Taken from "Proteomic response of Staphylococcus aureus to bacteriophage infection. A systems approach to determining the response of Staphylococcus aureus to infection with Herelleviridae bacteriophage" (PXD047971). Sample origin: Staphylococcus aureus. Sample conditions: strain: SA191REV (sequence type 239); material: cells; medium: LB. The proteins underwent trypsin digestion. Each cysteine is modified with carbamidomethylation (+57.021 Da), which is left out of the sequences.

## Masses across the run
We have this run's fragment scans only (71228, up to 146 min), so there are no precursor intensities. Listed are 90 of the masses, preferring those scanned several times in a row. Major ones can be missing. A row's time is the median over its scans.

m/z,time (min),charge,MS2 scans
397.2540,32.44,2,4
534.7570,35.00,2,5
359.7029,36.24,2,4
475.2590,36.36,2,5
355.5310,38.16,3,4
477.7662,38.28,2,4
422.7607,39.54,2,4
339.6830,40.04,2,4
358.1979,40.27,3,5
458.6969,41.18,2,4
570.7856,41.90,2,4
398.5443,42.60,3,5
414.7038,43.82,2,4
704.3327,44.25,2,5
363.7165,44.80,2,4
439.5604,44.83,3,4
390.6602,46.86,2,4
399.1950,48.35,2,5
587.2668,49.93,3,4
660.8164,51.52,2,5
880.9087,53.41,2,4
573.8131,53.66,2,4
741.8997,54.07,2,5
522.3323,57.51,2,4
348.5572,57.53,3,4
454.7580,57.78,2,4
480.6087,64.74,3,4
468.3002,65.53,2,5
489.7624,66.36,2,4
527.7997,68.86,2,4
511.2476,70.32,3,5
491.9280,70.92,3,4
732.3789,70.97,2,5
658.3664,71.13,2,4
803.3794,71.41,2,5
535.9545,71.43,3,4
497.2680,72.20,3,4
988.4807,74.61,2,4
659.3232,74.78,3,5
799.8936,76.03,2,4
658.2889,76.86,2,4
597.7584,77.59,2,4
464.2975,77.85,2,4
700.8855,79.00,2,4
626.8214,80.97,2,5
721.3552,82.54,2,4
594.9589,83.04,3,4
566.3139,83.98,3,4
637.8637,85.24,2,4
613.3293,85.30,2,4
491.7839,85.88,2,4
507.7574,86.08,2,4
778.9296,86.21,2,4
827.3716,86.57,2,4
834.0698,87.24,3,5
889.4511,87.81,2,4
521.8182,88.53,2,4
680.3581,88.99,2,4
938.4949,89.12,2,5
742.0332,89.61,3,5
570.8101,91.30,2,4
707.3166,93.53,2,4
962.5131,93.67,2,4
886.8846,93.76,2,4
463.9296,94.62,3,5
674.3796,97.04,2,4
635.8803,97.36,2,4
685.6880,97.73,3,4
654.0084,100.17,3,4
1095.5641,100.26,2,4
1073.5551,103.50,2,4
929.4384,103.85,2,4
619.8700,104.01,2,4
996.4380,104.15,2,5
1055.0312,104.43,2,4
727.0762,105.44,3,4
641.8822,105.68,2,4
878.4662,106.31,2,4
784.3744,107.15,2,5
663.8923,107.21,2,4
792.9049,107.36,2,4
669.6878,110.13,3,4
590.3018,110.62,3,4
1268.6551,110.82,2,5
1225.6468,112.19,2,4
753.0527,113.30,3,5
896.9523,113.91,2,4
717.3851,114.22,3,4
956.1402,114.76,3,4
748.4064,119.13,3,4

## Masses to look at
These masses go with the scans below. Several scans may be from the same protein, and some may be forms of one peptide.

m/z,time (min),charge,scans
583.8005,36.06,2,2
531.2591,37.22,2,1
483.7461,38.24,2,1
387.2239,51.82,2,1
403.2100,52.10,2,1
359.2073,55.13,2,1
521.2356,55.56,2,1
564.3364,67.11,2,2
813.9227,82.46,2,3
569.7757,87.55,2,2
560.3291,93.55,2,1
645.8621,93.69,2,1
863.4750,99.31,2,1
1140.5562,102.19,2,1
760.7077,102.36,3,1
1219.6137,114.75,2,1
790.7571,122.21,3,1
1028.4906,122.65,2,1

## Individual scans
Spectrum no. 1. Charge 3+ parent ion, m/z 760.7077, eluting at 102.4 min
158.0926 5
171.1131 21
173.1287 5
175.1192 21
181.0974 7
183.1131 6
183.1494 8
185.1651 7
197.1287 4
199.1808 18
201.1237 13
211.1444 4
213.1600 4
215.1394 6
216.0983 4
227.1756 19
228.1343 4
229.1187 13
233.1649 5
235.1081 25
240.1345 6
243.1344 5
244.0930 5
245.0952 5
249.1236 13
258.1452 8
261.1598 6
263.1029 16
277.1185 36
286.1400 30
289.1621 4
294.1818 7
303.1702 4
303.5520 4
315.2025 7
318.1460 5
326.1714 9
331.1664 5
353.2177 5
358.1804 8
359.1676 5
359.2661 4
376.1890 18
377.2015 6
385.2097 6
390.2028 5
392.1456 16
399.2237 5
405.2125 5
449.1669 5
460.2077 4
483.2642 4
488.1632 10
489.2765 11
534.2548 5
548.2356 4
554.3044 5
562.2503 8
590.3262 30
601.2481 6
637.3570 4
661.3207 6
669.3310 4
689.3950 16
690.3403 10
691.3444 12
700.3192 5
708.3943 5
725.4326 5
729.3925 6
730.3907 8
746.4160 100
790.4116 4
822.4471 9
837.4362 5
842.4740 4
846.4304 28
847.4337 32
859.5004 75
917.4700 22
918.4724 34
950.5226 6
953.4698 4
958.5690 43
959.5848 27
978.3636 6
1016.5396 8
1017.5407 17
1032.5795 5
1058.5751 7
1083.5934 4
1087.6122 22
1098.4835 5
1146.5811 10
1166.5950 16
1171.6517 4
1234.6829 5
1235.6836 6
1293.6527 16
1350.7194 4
Possible sequences:
- QDMSQFGDSLLVINDEEIVK, probability 90%
Protein: Uncharacterized protein SAV1226 (SAV1226, Q99UP2)
Peak labels: 359.2661 [y3]; 846.4304 [y7]; 1058.5751 [y9]; 1171.6517 [y10]; 244.0930 [b2]; 358.1804 [y6-NH3++]; 837.4362 [y15-NH3++]; 978.3636 [b9-H2O]; 216.0983 [a2]

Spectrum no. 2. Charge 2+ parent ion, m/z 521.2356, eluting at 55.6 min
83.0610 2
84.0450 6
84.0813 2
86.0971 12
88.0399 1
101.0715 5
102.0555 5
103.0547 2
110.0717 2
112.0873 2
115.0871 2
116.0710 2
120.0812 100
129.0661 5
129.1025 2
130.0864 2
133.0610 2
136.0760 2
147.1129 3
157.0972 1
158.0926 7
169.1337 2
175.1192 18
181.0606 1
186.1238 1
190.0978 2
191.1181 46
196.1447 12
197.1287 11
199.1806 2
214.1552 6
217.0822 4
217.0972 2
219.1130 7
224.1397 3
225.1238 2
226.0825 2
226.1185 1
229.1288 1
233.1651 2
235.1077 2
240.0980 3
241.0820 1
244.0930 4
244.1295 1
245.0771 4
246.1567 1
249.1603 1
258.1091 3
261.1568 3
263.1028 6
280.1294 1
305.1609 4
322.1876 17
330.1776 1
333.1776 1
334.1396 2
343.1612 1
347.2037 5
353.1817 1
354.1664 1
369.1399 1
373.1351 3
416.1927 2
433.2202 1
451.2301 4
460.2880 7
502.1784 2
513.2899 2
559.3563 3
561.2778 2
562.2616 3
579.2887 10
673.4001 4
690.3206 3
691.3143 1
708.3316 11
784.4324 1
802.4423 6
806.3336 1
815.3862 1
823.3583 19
Possible sequences:
- AFDEQEFR, probability 99%
Protein: Uncharacterized protein SAV1226 (SAV1226, Q99UP2)
Peak labels: 175.1192 [y1]; 322.1876 [y2]; 451.2301 [y3]; 579.2887 [y4]; 708.3316 [y5]; 823.3583 [y6]; 219.1130 [b2]; 334.1396 [b3]; 158.0926 [y1-NH3]; 305.1609 [y2-NH3]; 433.2202 [y3-H2O]; 561.2778 [y4-H2O]; 562.2616 [y4-NH3]; 690.3206 [y5-H2O]; 806.3336 [y6-NH3]; 191.1181 [a2]; 217.0822 [DE-CO internal]; 235.1077 [FD-CO internal]; 240.0980 [EQ-H2O internal]; 245.0771 [DE internal]; 258.1091 [EQ internal]; 263.1028 [FD internal]; 373.1351 [DEQ internal]; 502.1784 [DEQE internal]; 84.0450 [E-H2O immonium]; 88.0399 [D immonium]; 101.0715 [Q immonium]; 102.0555 [E immonium]; 112.0873 [R-NH3 immonium]; 120.0812 [F immonium]

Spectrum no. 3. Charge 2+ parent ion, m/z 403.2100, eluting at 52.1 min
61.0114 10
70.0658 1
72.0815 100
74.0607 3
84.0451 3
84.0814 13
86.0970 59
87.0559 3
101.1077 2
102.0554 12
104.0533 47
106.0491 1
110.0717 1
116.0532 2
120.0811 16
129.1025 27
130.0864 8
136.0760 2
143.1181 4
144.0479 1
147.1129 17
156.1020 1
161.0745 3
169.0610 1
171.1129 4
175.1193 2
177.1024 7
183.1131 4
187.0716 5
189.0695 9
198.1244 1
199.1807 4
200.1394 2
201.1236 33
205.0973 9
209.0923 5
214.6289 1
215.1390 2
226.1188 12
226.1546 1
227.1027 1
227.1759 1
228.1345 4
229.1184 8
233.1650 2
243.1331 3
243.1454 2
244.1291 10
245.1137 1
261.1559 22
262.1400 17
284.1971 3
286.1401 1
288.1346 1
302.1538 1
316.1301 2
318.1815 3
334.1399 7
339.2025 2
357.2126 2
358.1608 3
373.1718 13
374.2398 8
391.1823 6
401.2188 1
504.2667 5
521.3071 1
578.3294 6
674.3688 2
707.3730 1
Possible sequences:
- MGLIEDK, probability 99%
Protein: Uncharacterized protein SAV1226 (SAV1226, Q99UP2)
Peak labels: 147.1129 [y1]; 262.1400 [y2]; 391.1823 [y3]; 504.2667 [y4]; 674.3688 [y6]; 189.0695 [b2]; 302.1538 [b3]; 129.1025 [y1-H2O]; 130.0864 [y1-NH3]; 244.1291 [y2-H2O]; 245.1137 [y2-NH3]; 373.1718 [y3-H2O]; 161.0745 [a2]; 284.1971 [GLI internal]; 358.1608 [IED internal]; 84.0451 [E-H2O immonium]; 84.0814 [K-NH3 immonium]; 86.0970 [L/I immonium]; 101.1077 [K immonium]; 102.0554 [E immonium]; 104.0533 [M immonium]

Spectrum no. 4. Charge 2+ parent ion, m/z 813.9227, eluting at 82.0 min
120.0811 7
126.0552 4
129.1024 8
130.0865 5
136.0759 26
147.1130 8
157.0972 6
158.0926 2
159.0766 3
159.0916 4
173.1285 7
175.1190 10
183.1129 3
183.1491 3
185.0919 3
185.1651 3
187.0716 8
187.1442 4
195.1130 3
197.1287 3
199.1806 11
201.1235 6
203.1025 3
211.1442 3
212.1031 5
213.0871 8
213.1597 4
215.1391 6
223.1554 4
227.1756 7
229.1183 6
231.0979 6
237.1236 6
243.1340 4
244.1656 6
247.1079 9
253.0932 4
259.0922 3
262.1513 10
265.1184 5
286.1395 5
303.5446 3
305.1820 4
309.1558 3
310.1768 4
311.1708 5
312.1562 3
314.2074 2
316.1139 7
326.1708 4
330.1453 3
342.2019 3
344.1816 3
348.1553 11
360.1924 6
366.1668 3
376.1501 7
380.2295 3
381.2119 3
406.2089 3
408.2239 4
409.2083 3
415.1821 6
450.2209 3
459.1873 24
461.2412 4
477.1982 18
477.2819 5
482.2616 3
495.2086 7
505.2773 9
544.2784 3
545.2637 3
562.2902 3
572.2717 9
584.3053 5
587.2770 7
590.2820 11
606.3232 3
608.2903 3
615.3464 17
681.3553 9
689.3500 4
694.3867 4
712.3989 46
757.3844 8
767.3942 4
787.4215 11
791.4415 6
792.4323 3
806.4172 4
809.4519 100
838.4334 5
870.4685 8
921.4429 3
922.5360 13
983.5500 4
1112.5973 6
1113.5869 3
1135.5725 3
Possible sequences:
- LLAESFQAGVETAYK, probability 90%
Protein: Uncharacterized protein SAV1226 (SAV1226, Q99UP2)
Peak labels: 147.1130 [y1]; 310.1768 [y2]; 381.2119 [y3]; 482.2616 [y4]; 767.3942 [y7]; 838.4334 [y8]; 757.3844 [y14++]; 227.1756 [b2]; 129.1024 [y1-H2O]; 130.0865 [y1-NH3]; 199.1806 [a2]; 120.0811 [F immonium]; 136.0759 [Y immonium]
Probable co-eluting peptide: VGEEVEIIGLHDTSK [z=2] - 157.0972 [b2]; 286.1395 [b3]; 415.1821 [b4]; 450.2209 [y4]; 587.2770 [y5]; 870.4685 [y8]; 983.5500 [y9]; 1112.5973 [y10]

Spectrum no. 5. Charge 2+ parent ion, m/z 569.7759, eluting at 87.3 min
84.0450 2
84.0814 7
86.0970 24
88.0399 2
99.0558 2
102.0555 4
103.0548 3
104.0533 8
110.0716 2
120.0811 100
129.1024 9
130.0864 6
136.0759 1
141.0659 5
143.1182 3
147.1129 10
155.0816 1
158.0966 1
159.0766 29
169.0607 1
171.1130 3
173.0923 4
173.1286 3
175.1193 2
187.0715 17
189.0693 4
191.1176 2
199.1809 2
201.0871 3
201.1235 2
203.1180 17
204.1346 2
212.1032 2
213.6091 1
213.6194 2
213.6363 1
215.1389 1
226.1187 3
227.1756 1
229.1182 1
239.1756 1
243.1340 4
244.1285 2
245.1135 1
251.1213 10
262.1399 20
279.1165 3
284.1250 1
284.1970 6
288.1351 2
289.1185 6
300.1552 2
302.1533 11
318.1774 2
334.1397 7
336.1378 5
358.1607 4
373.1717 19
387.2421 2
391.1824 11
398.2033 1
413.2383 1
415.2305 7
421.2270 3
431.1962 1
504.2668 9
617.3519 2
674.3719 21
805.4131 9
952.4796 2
Relative to scan 3, the neutral mass is about 333.13 Da heavier. Recurring here: that scan's y1, y2, y3, y4 and y6.
Possible sequences:
- DAFMGLIEDK, probability 99%
Protein: Uncharacterized protein SAV1226 (SAV1226, Q99UP2)
Peak labels: 147.1129 [y1]; 262.1399 [y2]; 391.1824 [y3]; 504.2668 [y4]; 617.3519 [y5]; 674.3719 [y6]; 805.4131 [y7]; 952.4796 [y8]; 187.0715 [b2]; 334.1397 [b3]; 129.1024 [y1-H2O]; 130.0864 [y1-NH3]; 244.1285 [y2-H2O]; 245.1135 [y2-NH3]; 373.1717 [y3-H2O]; 169.0607 [b2-H2O]; 88.0399 [a1]; 159.0766 [a2]; 143.1182 [GL-CO internal]; 171.1130 [GL internal]; 189.0693 [MG internal]; 199.1809 [LI-CO internal]; 215.1389 [IE-CO internal]; 227.1756 [LI internal]; 243.1340 [IE internal]; 251.1213 [FM-CO internal]; 279.1165 [FM internal]; 284.1970 [GLI internal]; 302.1533 [MGL internal]; 336.1378 [FMG internal]; 358.1607 [IED internal]; 413.2383 [GLIE internal]; 84.0450 [E-H2O immonium]; 84.0814 [K-NH3 immonium]; 86.0970 [L/I immonium]; 102.0555 [E immonium]; 104.0533 [M immonium]; 120.0811 [F immonium]

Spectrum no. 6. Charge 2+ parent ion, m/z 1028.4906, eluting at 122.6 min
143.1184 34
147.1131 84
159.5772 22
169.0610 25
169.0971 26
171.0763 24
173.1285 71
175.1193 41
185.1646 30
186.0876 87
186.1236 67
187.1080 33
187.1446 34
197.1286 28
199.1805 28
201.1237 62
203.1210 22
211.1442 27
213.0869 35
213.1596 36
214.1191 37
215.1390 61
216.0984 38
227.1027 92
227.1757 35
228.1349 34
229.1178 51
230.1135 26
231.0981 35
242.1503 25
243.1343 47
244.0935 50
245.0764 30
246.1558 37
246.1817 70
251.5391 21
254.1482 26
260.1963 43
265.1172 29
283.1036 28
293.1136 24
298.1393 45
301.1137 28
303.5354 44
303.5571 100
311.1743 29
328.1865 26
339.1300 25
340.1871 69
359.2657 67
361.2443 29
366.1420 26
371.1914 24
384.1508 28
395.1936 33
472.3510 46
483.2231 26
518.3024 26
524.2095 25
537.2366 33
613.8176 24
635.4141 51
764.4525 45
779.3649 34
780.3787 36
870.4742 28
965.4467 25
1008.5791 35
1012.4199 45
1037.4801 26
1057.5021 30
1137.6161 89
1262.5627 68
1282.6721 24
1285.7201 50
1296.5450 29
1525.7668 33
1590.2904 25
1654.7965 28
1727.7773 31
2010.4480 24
Possible sequences:
- ANN[Deamidated]TEDCIELMEYIIVK, probability 60%
- ANNTEDCIELMEYIIVK picked at isotope +1, probability 30%
Protein: Uncharacterized protein SAV1226 (SAV1226, Q99UP2)
Peak labels under the best match: 147.1131 [y1]; 246.1817 [y2]; 359.2657 [y3]; 472.3510 [y4]; 635.4141 [y5]; 764.4525 [y6]; 1008.5791 [y8]; 1137.6161 [y9]; 1525.7668 [y12]; 1654.7965 [y13]; 186.0876 [b2]; 301.1137 [b3]; 169.0610 [b2-NH3]; 283.1036 [b3-H2O]; 384.1508 [b4-H2O]; 537.2366 [LMEY internal]

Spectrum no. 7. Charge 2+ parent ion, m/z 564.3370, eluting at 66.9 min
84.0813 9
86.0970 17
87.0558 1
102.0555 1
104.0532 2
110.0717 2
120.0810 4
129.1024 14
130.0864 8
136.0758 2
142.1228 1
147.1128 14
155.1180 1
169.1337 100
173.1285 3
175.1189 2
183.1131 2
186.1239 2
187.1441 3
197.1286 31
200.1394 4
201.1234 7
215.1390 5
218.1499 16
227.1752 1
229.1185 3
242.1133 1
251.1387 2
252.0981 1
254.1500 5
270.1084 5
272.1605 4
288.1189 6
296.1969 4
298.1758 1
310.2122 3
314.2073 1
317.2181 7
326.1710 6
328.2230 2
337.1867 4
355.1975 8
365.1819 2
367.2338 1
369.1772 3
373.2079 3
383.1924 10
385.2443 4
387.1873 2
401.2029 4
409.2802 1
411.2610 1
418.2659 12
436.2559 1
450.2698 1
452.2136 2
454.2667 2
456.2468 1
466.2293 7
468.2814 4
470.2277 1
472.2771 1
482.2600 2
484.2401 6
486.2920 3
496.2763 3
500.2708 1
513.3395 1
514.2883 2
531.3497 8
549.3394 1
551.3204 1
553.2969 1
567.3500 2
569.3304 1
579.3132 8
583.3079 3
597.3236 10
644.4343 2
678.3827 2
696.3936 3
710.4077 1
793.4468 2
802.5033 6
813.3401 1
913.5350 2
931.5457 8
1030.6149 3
Possible sequences:
- PVEGTILTVAK, probability 99%
Protein: Uncharacterized protein SAV1226 (SAV1226, Q99UP2)
Peak labels: 147.1128 [y1]; 218.1499 [y2]; 317.2181 [y3]; 418.2659 [y4]; 531.3497 [y5]; 644.4343 [y6]; 802.5033 [y8]; 931.5457 [y9]; 1030.6149 [y10]; 197.1286 [b2]; 326.1710 [b3]; 383.1924 [b4]; 484.2401 [b5]; 597.3236 [b6]; 710.4077 [b7]; 129.1024 [y1-H2O]; 130.0864 [y1-NH3]; 200.1394 [y2-H2O]; 201.1234 [y2-NH3]; 513.3395 [y5-H2O]; 314.2073 [y6-NH3++]; 913.5350 [y9-H2O]; 365.1819 [b4-H2O]; 466.2293 [b5-H2O]; 579.3132 [b6-H2O]; 793.4468 [b8-H2O]; 169.1337 [a2]; 298.1758 [a3]; 355.1975 [a4]; 456.2468 [a5]; 569.3304 [a6]; 187.1441 [TI-CO internal]; 215.1390 [TI internal]; 227.1752 [IL internal]; 229.1185 [VE internal]; 254.1500 [GTI-H2O internal]; 270.1084 [EGT-H2O internal]; 272.1605 [GTI internal]; 288.1189 [EGT internal]; 310.2122 [TIL-H2O internal]; 328.2230 [TIL internal]; 385.2443 [GTIL internal]; 387.1873 [VEGT internal]; 401.2029 [EGTI internal]; 84.0813 [K-NH3 immonium]; 86.0970 [L/I immonium]; 102.0555 [E immonium]

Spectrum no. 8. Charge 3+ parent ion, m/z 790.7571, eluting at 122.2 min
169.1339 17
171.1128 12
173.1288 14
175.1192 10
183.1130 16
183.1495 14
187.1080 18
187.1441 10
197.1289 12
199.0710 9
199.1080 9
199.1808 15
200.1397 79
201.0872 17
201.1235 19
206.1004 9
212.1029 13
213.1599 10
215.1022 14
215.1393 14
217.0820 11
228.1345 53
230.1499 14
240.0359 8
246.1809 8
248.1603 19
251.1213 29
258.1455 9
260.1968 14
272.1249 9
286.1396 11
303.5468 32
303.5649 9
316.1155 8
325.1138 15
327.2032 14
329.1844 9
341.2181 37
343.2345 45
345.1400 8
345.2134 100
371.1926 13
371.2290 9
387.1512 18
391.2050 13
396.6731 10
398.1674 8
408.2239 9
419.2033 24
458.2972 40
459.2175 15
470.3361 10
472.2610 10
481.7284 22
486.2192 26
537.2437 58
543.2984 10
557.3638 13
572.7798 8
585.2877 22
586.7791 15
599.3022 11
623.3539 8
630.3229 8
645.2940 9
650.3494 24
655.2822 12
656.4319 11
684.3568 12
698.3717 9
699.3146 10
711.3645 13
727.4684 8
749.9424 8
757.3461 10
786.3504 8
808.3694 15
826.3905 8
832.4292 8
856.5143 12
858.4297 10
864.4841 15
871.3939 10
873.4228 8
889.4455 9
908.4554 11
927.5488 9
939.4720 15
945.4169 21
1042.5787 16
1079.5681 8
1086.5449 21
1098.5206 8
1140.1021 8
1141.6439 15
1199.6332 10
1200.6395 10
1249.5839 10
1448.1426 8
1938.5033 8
Possible sequences:
- NILMASEQAASIVDAEAVVIPTK, probability 99%
Protein: Uncharacterized protein SAV1226 (SAV1226, Q99UP2)
Peak labels: 248.1603 [y2]; 345.2134 [y3]; 458.2972 [y4]; 557.3638 [y5]; 656.4319 [y6]; 727.4684 [y7]; 856.5143 [y8]; 927.5488 [y9]; 1042.5787 [y10]; 1141.6439 [y11]; 228.1345 [b2]; 341.2181 [b3]; 472.2610 [b4]; 543.2984 [b5]; 630.3229 [b6]; 230.1499 [y2-H2O]; 327.2032 [y3-H2O]; 1098.5206 [b11-H2O]; 200.1397 [a2]; 272.1249 [AEA internal]; 286.1396 [VDA internal]; 316.1155 [DAE internal]; 345.1400 [SEQ internal]; 371.1926 [AEAV internal]; 371.2290 [ASIV internal]; 387.1512 [DAEA internal]

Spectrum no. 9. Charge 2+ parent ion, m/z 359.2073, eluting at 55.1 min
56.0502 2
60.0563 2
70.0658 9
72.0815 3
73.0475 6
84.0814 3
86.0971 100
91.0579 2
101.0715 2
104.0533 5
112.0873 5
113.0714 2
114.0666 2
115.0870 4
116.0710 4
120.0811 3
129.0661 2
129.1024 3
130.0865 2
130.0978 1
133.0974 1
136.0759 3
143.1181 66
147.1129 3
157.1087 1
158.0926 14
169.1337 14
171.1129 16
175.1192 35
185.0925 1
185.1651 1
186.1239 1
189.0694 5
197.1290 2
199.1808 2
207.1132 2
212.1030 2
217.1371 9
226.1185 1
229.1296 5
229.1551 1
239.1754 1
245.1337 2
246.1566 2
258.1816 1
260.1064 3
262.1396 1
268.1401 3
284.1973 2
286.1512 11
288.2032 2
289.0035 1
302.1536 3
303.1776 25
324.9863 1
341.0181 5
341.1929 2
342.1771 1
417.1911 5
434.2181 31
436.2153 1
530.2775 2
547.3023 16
Possible sequences:
- GLLMGAR, probability 75%
- something else, probability 25%
Protein: Uncharacterized protein SAV1226 (SAV1226, Q99UP2), if the peptide is right
Peak labels: 175.1192 [y1]; 246.1566 [y2]; 303.1776 [y3]; 434.2181 [y4]; 547.3023 [y5]; 171.1129 [b2]; 284.1973 [b3]; 157.1087 [y1-H2O]; 158.0926 [y1-NH3]; 229.1296 [y2-NH3]; 286.1512 [y3-NH3]; 417.1911 [y4-NH3]; 530.2775 [y5-NH3]; 143.1181 [a2]; 101.0715 [GA-CO internal]; 129.0661 [GA internal]; 189.0694 [MG internal]; 217.1371 [LM-CO internal]; 245.1337 [LM internal]; 260.1064 [MGA internal]; 302.1536 [LMG internal]; 86.0971 [L/I immonium]; 104.0533 [M immonium]; 112.0873 [R-NH3 immonium]

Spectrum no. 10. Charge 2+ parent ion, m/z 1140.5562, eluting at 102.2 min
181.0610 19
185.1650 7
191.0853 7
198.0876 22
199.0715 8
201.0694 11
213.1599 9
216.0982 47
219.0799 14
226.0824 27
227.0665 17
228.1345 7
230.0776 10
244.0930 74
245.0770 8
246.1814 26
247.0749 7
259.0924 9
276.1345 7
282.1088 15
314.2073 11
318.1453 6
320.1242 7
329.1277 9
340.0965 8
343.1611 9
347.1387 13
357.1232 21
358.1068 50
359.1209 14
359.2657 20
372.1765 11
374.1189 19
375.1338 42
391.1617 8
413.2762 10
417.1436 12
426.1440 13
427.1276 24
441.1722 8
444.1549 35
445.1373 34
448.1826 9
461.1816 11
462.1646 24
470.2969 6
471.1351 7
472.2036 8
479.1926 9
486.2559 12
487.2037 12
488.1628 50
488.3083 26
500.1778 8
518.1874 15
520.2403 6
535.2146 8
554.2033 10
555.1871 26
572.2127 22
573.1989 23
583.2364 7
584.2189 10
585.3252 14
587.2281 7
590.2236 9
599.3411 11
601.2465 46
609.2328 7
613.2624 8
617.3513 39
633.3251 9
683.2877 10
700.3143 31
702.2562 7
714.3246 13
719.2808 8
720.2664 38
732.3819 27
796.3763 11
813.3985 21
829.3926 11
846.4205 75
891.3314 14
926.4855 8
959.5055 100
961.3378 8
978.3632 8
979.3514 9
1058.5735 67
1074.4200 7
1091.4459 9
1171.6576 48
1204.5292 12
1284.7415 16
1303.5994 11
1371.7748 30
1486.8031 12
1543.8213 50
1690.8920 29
Same neutral mass as scan 1, at another charge and at about the same time. Shared peaks include scan 1's b2, y3, y7, y9 and y10.
Possible sequences:
- QDMSQFGDSLLVINDEEIVK, probability 99%
Protein: Uncharacterized protein SAV1226 (SAV1226, Q99UP2)
Peak labels: 246.1814 [y2]; 359.2657 [y3]; 488.3083 [y4]; 617.3513 [y5]; 732.3819 [y6]; 846.4205 [y7]; 959.5055 [y8]; 1058.5735 [y9]; 1171.6576 [y10]; 1284.7415 [y11]; 1371.7748 [y12]; 1486.8031 [y13]; 1543.8213 [y14]; 1690.8920 [y15]; 244.0930 [b2]; 375.1338 [b3]; 462.1646 [b4]; 590.2236 [b5]; 470.2969 [y4-H2O]; 599.3411 [y5-H2O]; 829.3926 [y7-NH3]; 226.0824 [b2-H2O]; 227.0665 [b2-NH3]; 357.1232 [b3-H2O]; 358.1068 [b3-NH3]; 444.1549 [b4-H2O]; 445.1373 [b4-NH3]; 572.2127 [b5-H2O]; 573.1989 [b5-NH3]; 719.2808 [b6-H2O]; 720.2664 [b6-NH3]; 891.3314 [b8-H2O]; 978.3632 [b9-H2O]; 979.3514 [b9-NH3]; 1091.4459 [b10-H2O]; 1204.5292 [b11-H2O]; 1303.5994 [b12-H2O]; 216.0982 [a2]; 347.1387 [a3]; 185.1650 [LV-CO internal]; 191.0853 [MS-CO internal]; 201.0694 [MS-H2O internal]; 213.1599 [LV internal]; 219.0799 [MS internal]; 228.1345 [IN internal]; 230.0776 [ND internal]; 245.0770 [DE internal]; 247.0749 [DM internal]; 259.0924 [EE internal]; 276.1345 [QF internal]; 314.2073 [SLL internal]; 320.1242 [FGD internal]; 343.1611 [IND internal]; 359.1209 [NDE internal]; 372.1765 [EEI internal]; 374.1189 [DEE internal]; 413.2762 [SLLV internal]; 448.1826 [QFGD internal]; 472.2036 [INDE internal]; 487.2037 [DEEI internal]; 488.1628 [NDEE internal]

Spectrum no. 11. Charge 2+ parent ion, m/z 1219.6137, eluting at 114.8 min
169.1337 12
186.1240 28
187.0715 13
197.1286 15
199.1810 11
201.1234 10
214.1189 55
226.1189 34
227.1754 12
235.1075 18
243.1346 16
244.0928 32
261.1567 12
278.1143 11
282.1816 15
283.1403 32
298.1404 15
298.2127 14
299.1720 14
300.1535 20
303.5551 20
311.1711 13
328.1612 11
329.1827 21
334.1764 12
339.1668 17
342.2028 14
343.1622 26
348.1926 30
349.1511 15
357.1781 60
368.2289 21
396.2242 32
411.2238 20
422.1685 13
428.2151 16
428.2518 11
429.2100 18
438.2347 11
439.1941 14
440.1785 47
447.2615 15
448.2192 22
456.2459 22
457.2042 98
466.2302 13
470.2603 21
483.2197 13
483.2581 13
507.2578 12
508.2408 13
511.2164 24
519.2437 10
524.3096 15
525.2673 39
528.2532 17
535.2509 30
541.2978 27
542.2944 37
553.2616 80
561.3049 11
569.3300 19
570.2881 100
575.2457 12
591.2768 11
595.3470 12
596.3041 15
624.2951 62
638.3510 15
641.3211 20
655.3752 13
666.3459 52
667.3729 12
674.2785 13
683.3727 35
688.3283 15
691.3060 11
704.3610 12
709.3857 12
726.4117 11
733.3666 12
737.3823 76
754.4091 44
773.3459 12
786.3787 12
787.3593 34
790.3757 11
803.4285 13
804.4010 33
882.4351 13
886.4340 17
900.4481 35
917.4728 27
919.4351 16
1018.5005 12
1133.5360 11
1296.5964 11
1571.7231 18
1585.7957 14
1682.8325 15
Possible sequences:
- SIPQGISALFQYDVDATLEENK, probability 95%
Protein: Uncharacterized protein SAV1226 (SAV1226, Q99UP2)
Peak labels: 261.1567 [y2]; 519.2437 [y4]; 733.3666 [y6]; 804.4010 [y7]; 919.4351 [y8]; 1018.5005 [y9]; 1133.5360 [y10]; 1296.5964 [y11]; 1571.7231 [y13]; 786.3787 [y13++]; 201.1234 [b2]; 483.2581 [b5]; 683.3727 [b7]; 754.4091 [b8]; 466.2302 [b5-NH3]; 666.3459 [b7-NH3]; 737.3823 [b8-NH3]; 655.3752 [a7]; 726.4117 [a8]

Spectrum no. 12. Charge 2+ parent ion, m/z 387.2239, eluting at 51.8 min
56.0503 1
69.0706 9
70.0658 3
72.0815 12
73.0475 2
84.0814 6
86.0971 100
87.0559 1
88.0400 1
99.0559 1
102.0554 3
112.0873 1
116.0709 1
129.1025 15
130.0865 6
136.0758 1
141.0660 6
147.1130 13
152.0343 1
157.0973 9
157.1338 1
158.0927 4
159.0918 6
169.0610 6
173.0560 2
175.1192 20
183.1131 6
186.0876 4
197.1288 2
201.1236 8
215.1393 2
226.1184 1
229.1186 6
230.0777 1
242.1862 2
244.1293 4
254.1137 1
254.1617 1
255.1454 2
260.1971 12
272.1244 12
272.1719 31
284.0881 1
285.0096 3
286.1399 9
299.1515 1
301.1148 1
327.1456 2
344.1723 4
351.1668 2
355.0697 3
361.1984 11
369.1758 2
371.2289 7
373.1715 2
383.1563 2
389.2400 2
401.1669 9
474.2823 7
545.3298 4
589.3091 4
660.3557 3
Possible sequences:
- IDGVEIK, probability 98%
Protein: Uncharacterized protein SAV1226 (SAV1226, Q99UP2)
Peak labels: 147.1130 [y1]; 260.1971 [y2]; 389.2400 [y3]; 545.3298 [y5]; 660.3557 [y6]; 229.1186 [b2]; 286.1399 [b3]; 129.1025 [y1-H2O]; 130.0865 [y1-NH3]; 242.1862 [y2-H2O]; 371.2289 [y3-H2O]; 201.1236 [a2]; 157.0973 [GV internal]; 173.0560 [DG internal]; 272.1244 [DGV internal]; 401.1669 [DGVE internal]; 72.0815 [V immonium]; 84.0814 [K-NH3 immonium]; 86.0971 [L/I immonium]; 88.0400 [D immonium]; 102.0554 [E immonium]

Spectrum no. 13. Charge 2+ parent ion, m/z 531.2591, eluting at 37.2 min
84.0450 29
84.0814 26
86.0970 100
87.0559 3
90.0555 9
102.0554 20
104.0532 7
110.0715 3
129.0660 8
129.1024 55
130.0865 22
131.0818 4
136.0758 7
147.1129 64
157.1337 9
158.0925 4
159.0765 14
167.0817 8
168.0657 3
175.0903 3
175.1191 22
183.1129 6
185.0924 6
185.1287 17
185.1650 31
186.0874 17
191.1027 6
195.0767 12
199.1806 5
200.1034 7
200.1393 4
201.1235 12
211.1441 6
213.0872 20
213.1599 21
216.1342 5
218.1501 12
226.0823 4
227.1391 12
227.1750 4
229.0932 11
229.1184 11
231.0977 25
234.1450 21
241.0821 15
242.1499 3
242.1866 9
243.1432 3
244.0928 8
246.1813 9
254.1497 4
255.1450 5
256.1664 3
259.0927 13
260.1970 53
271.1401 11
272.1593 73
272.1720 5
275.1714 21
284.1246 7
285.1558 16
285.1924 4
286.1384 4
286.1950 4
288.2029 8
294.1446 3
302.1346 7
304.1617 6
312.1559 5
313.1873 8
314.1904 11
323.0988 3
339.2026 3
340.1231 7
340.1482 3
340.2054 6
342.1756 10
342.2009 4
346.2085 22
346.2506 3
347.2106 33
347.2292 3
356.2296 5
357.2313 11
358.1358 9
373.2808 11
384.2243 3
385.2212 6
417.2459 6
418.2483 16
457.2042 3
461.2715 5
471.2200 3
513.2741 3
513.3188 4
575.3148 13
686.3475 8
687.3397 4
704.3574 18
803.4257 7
Possible sequences:
- EEVENNLSK, probability 99%
Protein: Uncharacterized protein SAV1226 (SAV1226, Q99UP2)
Peak labels: 147.1129 [y1]; 234.1450 [y2]; 347.2292 [y3]; 461.2715 [y4]; 575.3148 [y5]; 704.3574 [y6]; 803.4257 [y7]; 259.0927 [b2]; 129.1024 [y1-H2O]; 130.0865 [y1-NH3]; 216.1342 [y2-H2O]; 686.3475 [y6-H2O]; 241.0821 [b2-H2O]; 340.1482 [b3-H2O]; 102.0554 [a1]; 231.0977 [a2]; 340.1231 [ENN-H2O internal]; 342.1756 [NNL internal]; 358.1358 [ENN internal]; 457.2042 [VENN internal]; 471.2200 [ENNL internal]; 84.0450 [E-H2O immonium]; 84.0814 [K-NH3 immonium]; 86.0970 [L/I immonium]; 87.0559 [N immonium]

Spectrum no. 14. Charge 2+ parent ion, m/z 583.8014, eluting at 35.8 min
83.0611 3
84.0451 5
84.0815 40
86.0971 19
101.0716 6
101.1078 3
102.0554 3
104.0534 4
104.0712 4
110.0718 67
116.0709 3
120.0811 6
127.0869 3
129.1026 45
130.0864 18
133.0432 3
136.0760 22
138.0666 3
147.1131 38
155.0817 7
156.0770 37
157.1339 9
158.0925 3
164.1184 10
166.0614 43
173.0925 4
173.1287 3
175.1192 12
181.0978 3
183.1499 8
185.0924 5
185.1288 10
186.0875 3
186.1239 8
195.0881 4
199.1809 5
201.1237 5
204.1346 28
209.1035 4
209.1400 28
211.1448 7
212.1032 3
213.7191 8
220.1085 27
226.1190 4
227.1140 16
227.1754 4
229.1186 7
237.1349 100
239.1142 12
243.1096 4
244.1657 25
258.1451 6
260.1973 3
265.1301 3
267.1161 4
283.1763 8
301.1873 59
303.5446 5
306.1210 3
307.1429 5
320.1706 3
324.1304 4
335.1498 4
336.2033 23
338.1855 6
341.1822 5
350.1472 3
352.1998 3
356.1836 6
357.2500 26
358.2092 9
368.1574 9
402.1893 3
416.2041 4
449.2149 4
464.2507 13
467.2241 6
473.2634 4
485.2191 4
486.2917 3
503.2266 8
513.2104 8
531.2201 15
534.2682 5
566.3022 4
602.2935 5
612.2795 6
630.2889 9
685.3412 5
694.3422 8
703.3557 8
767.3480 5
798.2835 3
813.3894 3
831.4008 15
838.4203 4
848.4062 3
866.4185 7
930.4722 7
Possible sequences:
- VHVHTEYPGK, probability 99%
Protein: Uncharacterized protein SAV1226 (SAV1226, Q99UP2)
Peak labels: 147.1131 [y1]; 204.1346 [y2]; 301.1873 [y3]; 464.2507 [y4]; 694.3422 [y6]; 831.4008 [y7]; 416.2041 [y7++]; 930.4722 [y8]; 534.2682 [y9++]; 237.1349 [b2]; 336.2033 [b3]; 473.2634 [b4]; 703.3557 [b6]; 866.4185 [b7]; 129.1026 [y1-H2O]; 130.0864 [y1-NH3]; 186.1239 [y2-H2O]; 283.1763 [y3-H2O]; 813.3894 [y7-H2O]; 685.3412 [b6-H2O]; 848.4062 [b7-H2O]; 209.1400 [a2]; 838.4203 [a7]; 127.0869 [PG-CO internal]; 155.0817 [PG internal]; 239.1142 [HT internal]; 320.1706 [VHT-H2O internal]; 338.1855 [VHT internal]; 350.1472 [HTE-H2O internal]; 368.1574 [HTE internal]; 467.2241 [VHTE internal]; 531.2201 [HTEY internal]; 84.0451 [E-H2O immonium]; 84.0815 [K-NH3 immonium]; 101.1078 [K immonium]; 102.0554 [E immonium]; 110.0718 [H immonium]; 136.0760 [Y immonium]

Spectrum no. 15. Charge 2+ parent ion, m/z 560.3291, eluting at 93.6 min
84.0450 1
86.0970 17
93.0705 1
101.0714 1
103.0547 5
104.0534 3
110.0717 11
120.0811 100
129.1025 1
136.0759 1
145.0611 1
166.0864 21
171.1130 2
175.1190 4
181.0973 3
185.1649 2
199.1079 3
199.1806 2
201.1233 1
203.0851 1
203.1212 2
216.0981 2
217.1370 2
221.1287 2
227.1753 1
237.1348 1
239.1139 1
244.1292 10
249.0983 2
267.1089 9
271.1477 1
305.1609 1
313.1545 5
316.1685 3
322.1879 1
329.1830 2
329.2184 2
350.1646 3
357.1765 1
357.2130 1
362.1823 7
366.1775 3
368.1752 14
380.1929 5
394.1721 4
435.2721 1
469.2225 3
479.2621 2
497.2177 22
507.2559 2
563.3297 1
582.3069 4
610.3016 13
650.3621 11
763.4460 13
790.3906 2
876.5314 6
Possible sequences:
- SGVILSQLFR, probability 99%
Protein: Uncharacterized protein SAV1226 (SAV1226, Q99UP2)
Peak labels: 175.1190 [y1]; 322.1879 [y2]; 435.2721 [y3]; 563.3297 [y4]; 650.3621 [y5]; 763.4460 [y6]; 876.5314 [y7]; 145.0611 [b2]; 244.1292 [b3]; 357.2130 [b4]; 305.1609 [y2-NH3]; 329.2184 [a4]; 199.1806 [IL-CO internal]; 201.1233 [LS internal]; 216.0981 [SQ internal]; 227.1753 [IL internal]; 329.1830 [LSQ internal]; 84.0450 [Q-NH3 immonium]; 86.0970 [L/I immonium]; 101.0714 [Q immonium]; 120.0811 [F immonium]

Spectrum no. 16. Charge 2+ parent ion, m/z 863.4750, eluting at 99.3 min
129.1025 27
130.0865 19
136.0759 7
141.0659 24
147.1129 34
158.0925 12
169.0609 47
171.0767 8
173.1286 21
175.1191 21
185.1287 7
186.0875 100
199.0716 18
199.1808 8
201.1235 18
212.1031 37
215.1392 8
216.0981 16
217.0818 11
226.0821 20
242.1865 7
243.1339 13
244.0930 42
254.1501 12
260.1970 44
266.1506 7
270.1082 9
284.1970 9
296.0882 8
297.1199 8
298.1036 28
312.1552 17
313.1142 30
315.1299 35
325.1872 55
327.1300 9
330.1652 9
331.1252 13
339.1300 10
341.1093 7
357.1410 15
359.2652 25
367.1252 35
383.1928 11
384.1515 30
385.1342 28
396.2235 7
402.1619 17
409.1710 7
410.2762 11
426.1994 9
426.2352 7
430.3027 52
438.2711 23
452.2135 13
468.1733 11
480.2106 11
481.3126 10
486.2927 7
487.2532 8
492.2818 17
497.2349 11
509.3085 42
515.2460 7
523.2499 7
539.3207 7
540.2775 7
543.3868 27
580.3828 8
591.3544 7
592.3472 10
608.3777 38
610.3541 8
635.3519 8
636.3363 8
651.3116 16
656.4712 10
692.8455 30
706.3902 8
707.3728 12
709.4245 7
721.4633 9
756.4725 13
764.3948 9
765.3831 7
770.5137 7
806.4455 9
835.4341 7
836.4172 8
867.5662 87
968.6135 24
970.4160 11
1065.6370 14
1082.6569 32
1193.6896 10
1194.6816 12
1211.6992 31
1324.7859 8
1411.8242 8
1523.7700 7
Possible sequences:
- ANESLENTPNLLAVLK, probability 99%
Protein: Uncharacterized protein SAV1226 (SAV1226, Q99UP2)
Peak labels: 147.1129 [y1]; 260.1970 [y2]; 359.2652 [y3]; 430.3027 [y4]; 543.3868 [y5]; 656.4712 [y6]; 770.5137 [y7]; 867.5662 [y8]; 968.6135 [y9]; 1082.6569 [y10]; 1211.6992 [y11]; 1324.7859 [y12]; 1411.8242 [y13]; 186.0875 [b2]; 315.1299 [b3]; 402.1619 [b4]; 515.2460 [b5]; 129.1025 [y1-H2O]; 130.0865 [y1-NH3]; 242.1865 [y2-H2O]; 1065.6370 [y10-NH3]; 1193.6896 [y11-H2O]; 1194.6816 [y11-NH3]; 169.0609 [b2-NH3]; 297.1199 [b3-H2O]; 298.1036 [b3-NH3]; 384.1515 [b4-H2O]; 385.1342 [b4-NH3]; 497.2349 [b5-H2O]; 158.0925 [a2]; 487.2532 [a5]; 173.1286 [SL-CO internal]; 185.1287 [LA internal]; 199.0716 [ES-H2O internal]; 201.1235 [SL internal]; 212.1031 [PN internal]; 215.1392 [LE-CO internal]; 216.0981 [NT internal]; 217.0818 [ES internal]; 226.0821 [NE-H2O internal]; 243.1339 [LE internal]; 244.0930 [NE internal]; 284.1970 [LAV internal]; 312.1552 [ESL-H2O internal]; 313.1142 [NES-H2O internal]; 325.1872 [PNL internal]; 330.1652 [ESL internal]; 331.1252 [NES internal]; 426.2352 [TPNL internal]; 438.2711 [PNLL internal]; 509.3085 [PNLLA internal]; 608.3777 [PNLLAV internal]

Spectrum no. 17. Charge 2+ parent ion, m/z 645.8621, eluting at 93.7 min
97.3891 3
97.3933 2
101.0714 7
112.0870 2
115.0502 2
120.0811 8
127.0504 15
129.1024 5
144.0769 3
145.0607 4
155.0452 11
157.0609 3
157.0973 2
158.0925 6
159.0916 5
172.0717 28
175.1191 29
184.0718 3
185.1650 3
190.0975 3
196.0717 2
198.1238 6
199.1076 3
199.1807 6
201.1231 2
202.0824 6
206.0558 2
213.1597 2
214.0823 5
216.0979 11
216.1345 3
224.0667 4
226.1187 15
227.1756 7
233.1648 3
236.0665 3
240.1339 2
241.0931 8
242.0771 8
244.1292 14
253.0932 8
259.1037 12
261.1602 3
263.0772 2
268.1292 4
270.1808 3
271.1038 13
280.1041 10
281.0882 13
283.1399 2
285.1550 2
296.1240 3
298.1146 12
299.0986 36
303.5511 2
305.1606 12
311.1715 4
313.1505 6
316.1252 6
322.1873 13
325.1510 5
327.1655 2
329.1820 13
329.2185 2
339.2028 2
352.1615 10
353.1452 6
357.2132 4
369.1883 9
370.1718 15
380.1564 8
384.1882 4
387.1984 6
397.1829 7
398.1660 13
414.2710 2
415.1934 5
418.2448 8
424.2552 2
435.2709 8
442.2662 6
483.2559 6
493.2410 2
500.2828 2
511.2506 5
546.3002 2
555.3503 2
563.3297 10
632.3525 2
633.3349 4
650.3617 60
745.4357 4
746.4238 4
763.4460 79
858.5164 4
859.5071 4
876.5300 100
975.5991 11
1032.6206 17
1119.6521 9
Relative to scan 15, the neutral mass is about 171.07 Da heavier. Shared peaks include that scan's y1, y2, y3, y4, y5, y6 and y7. Shifted by that mass: scan 15's b2 to 316.1252 (b4 here), b3 to 415.1934 (b5 here).
Possible sequences:
- GNSGVILSQLFR, probability 99%
Protein: Uncharacterized protein SAV1226 (SAV1226, Q99UP2)
Peak labels: 175.1191 [y1]; 322.1873 [y2]; 435.2709 [y3]; 563.3297 [y4]; 650.3617 [y5]; 763.4460 [y6]; 876.5300 [y7]; 975.5991 [y8]; 1032.6206 [y9]; 1119.6521 [y10]; 172.0717 [b2]; 259.1037 [b3]; 316.1252 [b4]; 415.1934 [b5]; 158.0925 [y1-NH3]; 305.1606 [y2-NH3]; 418.2448 [y3-NH3]; 546.3002 [y4-NH3]; 632.3525 [y5-H2O]; 633.3349 [y5-NH3]; 745.4357 [y6-H2O]; 746.4238 [y6-NH3]; 858.5164 [y7-H2O]; 859.5071 [y7-NH3]; 155.0452 [b2-NH3]; 241.0931 [b3-H2O]; 242.0771 [b3-NH3]; 298.1146 [b4-H2O]; 299.0986 [b4-NH3]; 397.1829 [b5-H2O]; 398.1660 [b5-NH3]; 511.2506 [b6-NH3]; 144.0769 [a2]; 387.1984 [a5]; 127.0504 [SG-H2O internal]; 129.1024 [GV-CO internal]; 145.0607 [SG internal]; 157.0973 [GV internal]; 184.0718 [NS-H2O internal]; 185.1650 [VI-CO internal]; 199.1807 [IL-CO internal]; 201.1231 [LS internal]; 202.0824 [NS internal]; 213.1597 [VI internal]; 216.0979 [SQ internal]; 226.1187 [SGV-H2O internal]; 227.1756 [IL internal]; 233.1648 [LF-CO internal]; 244.1292 [SGV internal]; 261.1602 [LF internal]; 270.1808 [GVI internal]; 311.1715 [LSQ-H2O internal]; 329.1820 [LSQ internal]; 357.2132 [SGVI internal]; 442.2662 [ILSQ internal]; 101.0714 [Q immonium]; 112.0870 [R-NH3 immonium]; 120.0811 [F immonium]

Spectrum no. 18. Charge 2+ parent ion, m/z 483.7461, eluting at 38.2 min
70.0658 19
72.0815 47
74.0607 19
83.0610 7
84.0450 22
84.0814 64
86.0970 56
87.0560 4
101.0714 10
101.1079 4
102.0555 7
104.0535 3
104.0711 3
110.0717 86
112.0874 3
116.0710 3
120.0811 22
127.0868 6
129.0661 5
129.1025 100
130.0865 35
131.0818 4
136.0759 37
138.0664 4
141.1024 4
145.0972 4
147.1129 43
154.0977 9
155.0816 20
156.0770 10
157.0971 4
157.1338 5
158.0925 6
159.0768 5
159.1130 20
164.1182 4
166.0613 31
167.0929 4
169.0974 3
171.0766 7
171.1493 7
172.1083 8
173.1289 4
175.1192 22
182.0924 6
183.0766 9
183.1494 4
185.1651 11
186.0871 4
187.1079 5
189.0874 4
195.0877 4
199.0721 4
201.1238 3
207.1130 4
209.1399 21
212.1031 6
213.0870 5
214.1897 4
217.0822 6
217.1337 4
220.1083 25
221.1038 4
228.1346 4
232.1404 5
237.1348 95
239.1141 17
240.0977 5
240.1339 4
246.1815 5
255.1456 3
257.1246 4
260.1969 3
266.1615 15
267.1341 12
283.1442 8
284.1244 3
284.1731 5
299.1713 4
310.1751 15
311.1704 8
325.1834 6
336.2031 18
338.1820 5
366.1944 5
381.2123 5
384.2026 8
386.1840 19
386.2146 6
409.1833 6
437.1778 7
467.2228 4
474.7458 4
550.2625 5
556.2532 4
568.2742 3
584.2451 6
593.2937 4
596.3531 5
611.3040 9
Against scan 4, the neutral mass is about 660.35 Da lighter. Shared peaks include that scan's y1, y2 and y3.
Possible sequences:
- QAGVETAYK, probability 99%
Protein: Uncharacterized protein SAV1226 (SAV1226, Q99UP2)
Peak labels: 147.1129 [y1]; 310.1751 [y2]; 381.2123 [y3]; 611.3040 [y5]; 384.2026 [y7++]; 257.1246 [b3]; 129.1025 [y1-H2O]; 130.0865 [y1-NH3]; 593.2937 [y5-H2O]; 182.0924 [b2-H2O]; 183.0766 [b2-NH3]; 239.1141 [b3-H2O]; 240.0977 [b3-NH3]; 338.1820 [b4-H2O]; 467.2228 [b5-H2O]; 568.2742 [b6-H2O]; 101.0714 [a1]; 172.1083 [a2]; 474.7458 [p-H2O++]; 228.1346 [AGV internal]; 72.0815 [V immonium]; 74.0607 [T immonium]; 84.0450 [E-H2O immonium]; 84.0814 [K-NH3 immonium]; 101.1079 [K immonium]; 102.0555 [E immonium]; 136.0759 [Y immonium]

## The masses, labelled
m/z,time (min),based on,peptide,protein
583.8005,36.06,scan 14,VHVHTEYPGK,SAV1226
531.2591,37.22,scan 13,EEVENNLSK,SAV1226
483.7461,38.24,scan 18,QAGVETAYK,SAV1226
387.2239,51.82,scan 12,IDGVEIK,SAV1226
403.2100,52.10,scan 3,MGLIEDK,SAV1226
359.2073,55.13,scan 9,GLLMGAR (uncertain),"SAV1226, if the peptide is right"
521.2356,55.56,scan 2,AFDEQEFR,SAV1226
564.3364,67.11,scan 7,PVEGTILTVAK,SAV1226
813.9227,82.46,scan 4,LLAESFQAGVETAYK,SAV1226
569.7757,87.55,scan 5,DAFMGLIEDK,SAV1226
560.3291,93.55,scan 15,SGVILSQLFR,SAV1226
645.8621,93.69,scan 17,GNSGVILSQLFR,SAV1226
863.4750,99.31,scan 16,ANESLENTPNLLAVLK,SAV1226
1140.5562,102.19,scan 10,QDMSQFGDSLLVINDEEIVK,SAV1226
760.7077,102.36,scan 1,QDMSQFGDSLLVINDEEIVK,SAV1226
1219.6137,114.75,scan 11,SIPQGISALFQYDVDATLEENK,SAV1226
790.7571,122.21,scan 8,NILMASEQAASIVDAEAVVIPTK,SAV1226
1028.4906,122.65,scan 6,ANN[Deamidated]TEDCIELMEYIIVK (uncertain),SAV1226

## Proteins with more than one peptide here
- Scans 1, 2, 3, 4, 5, 6, 7, 8, 10, 11, 12, 13, 14, 15, 16, 17 and 18: 16 peptides of Uncharacterized protein SAV1226 (SAV1226, Q99UP2). These scans cover residues 54-62, 81-92, 108-122, 127-137, 147-179, 253-290, 390-434, 458-464 and 466-475 of its 548 residues. Scan 9 may belong here too.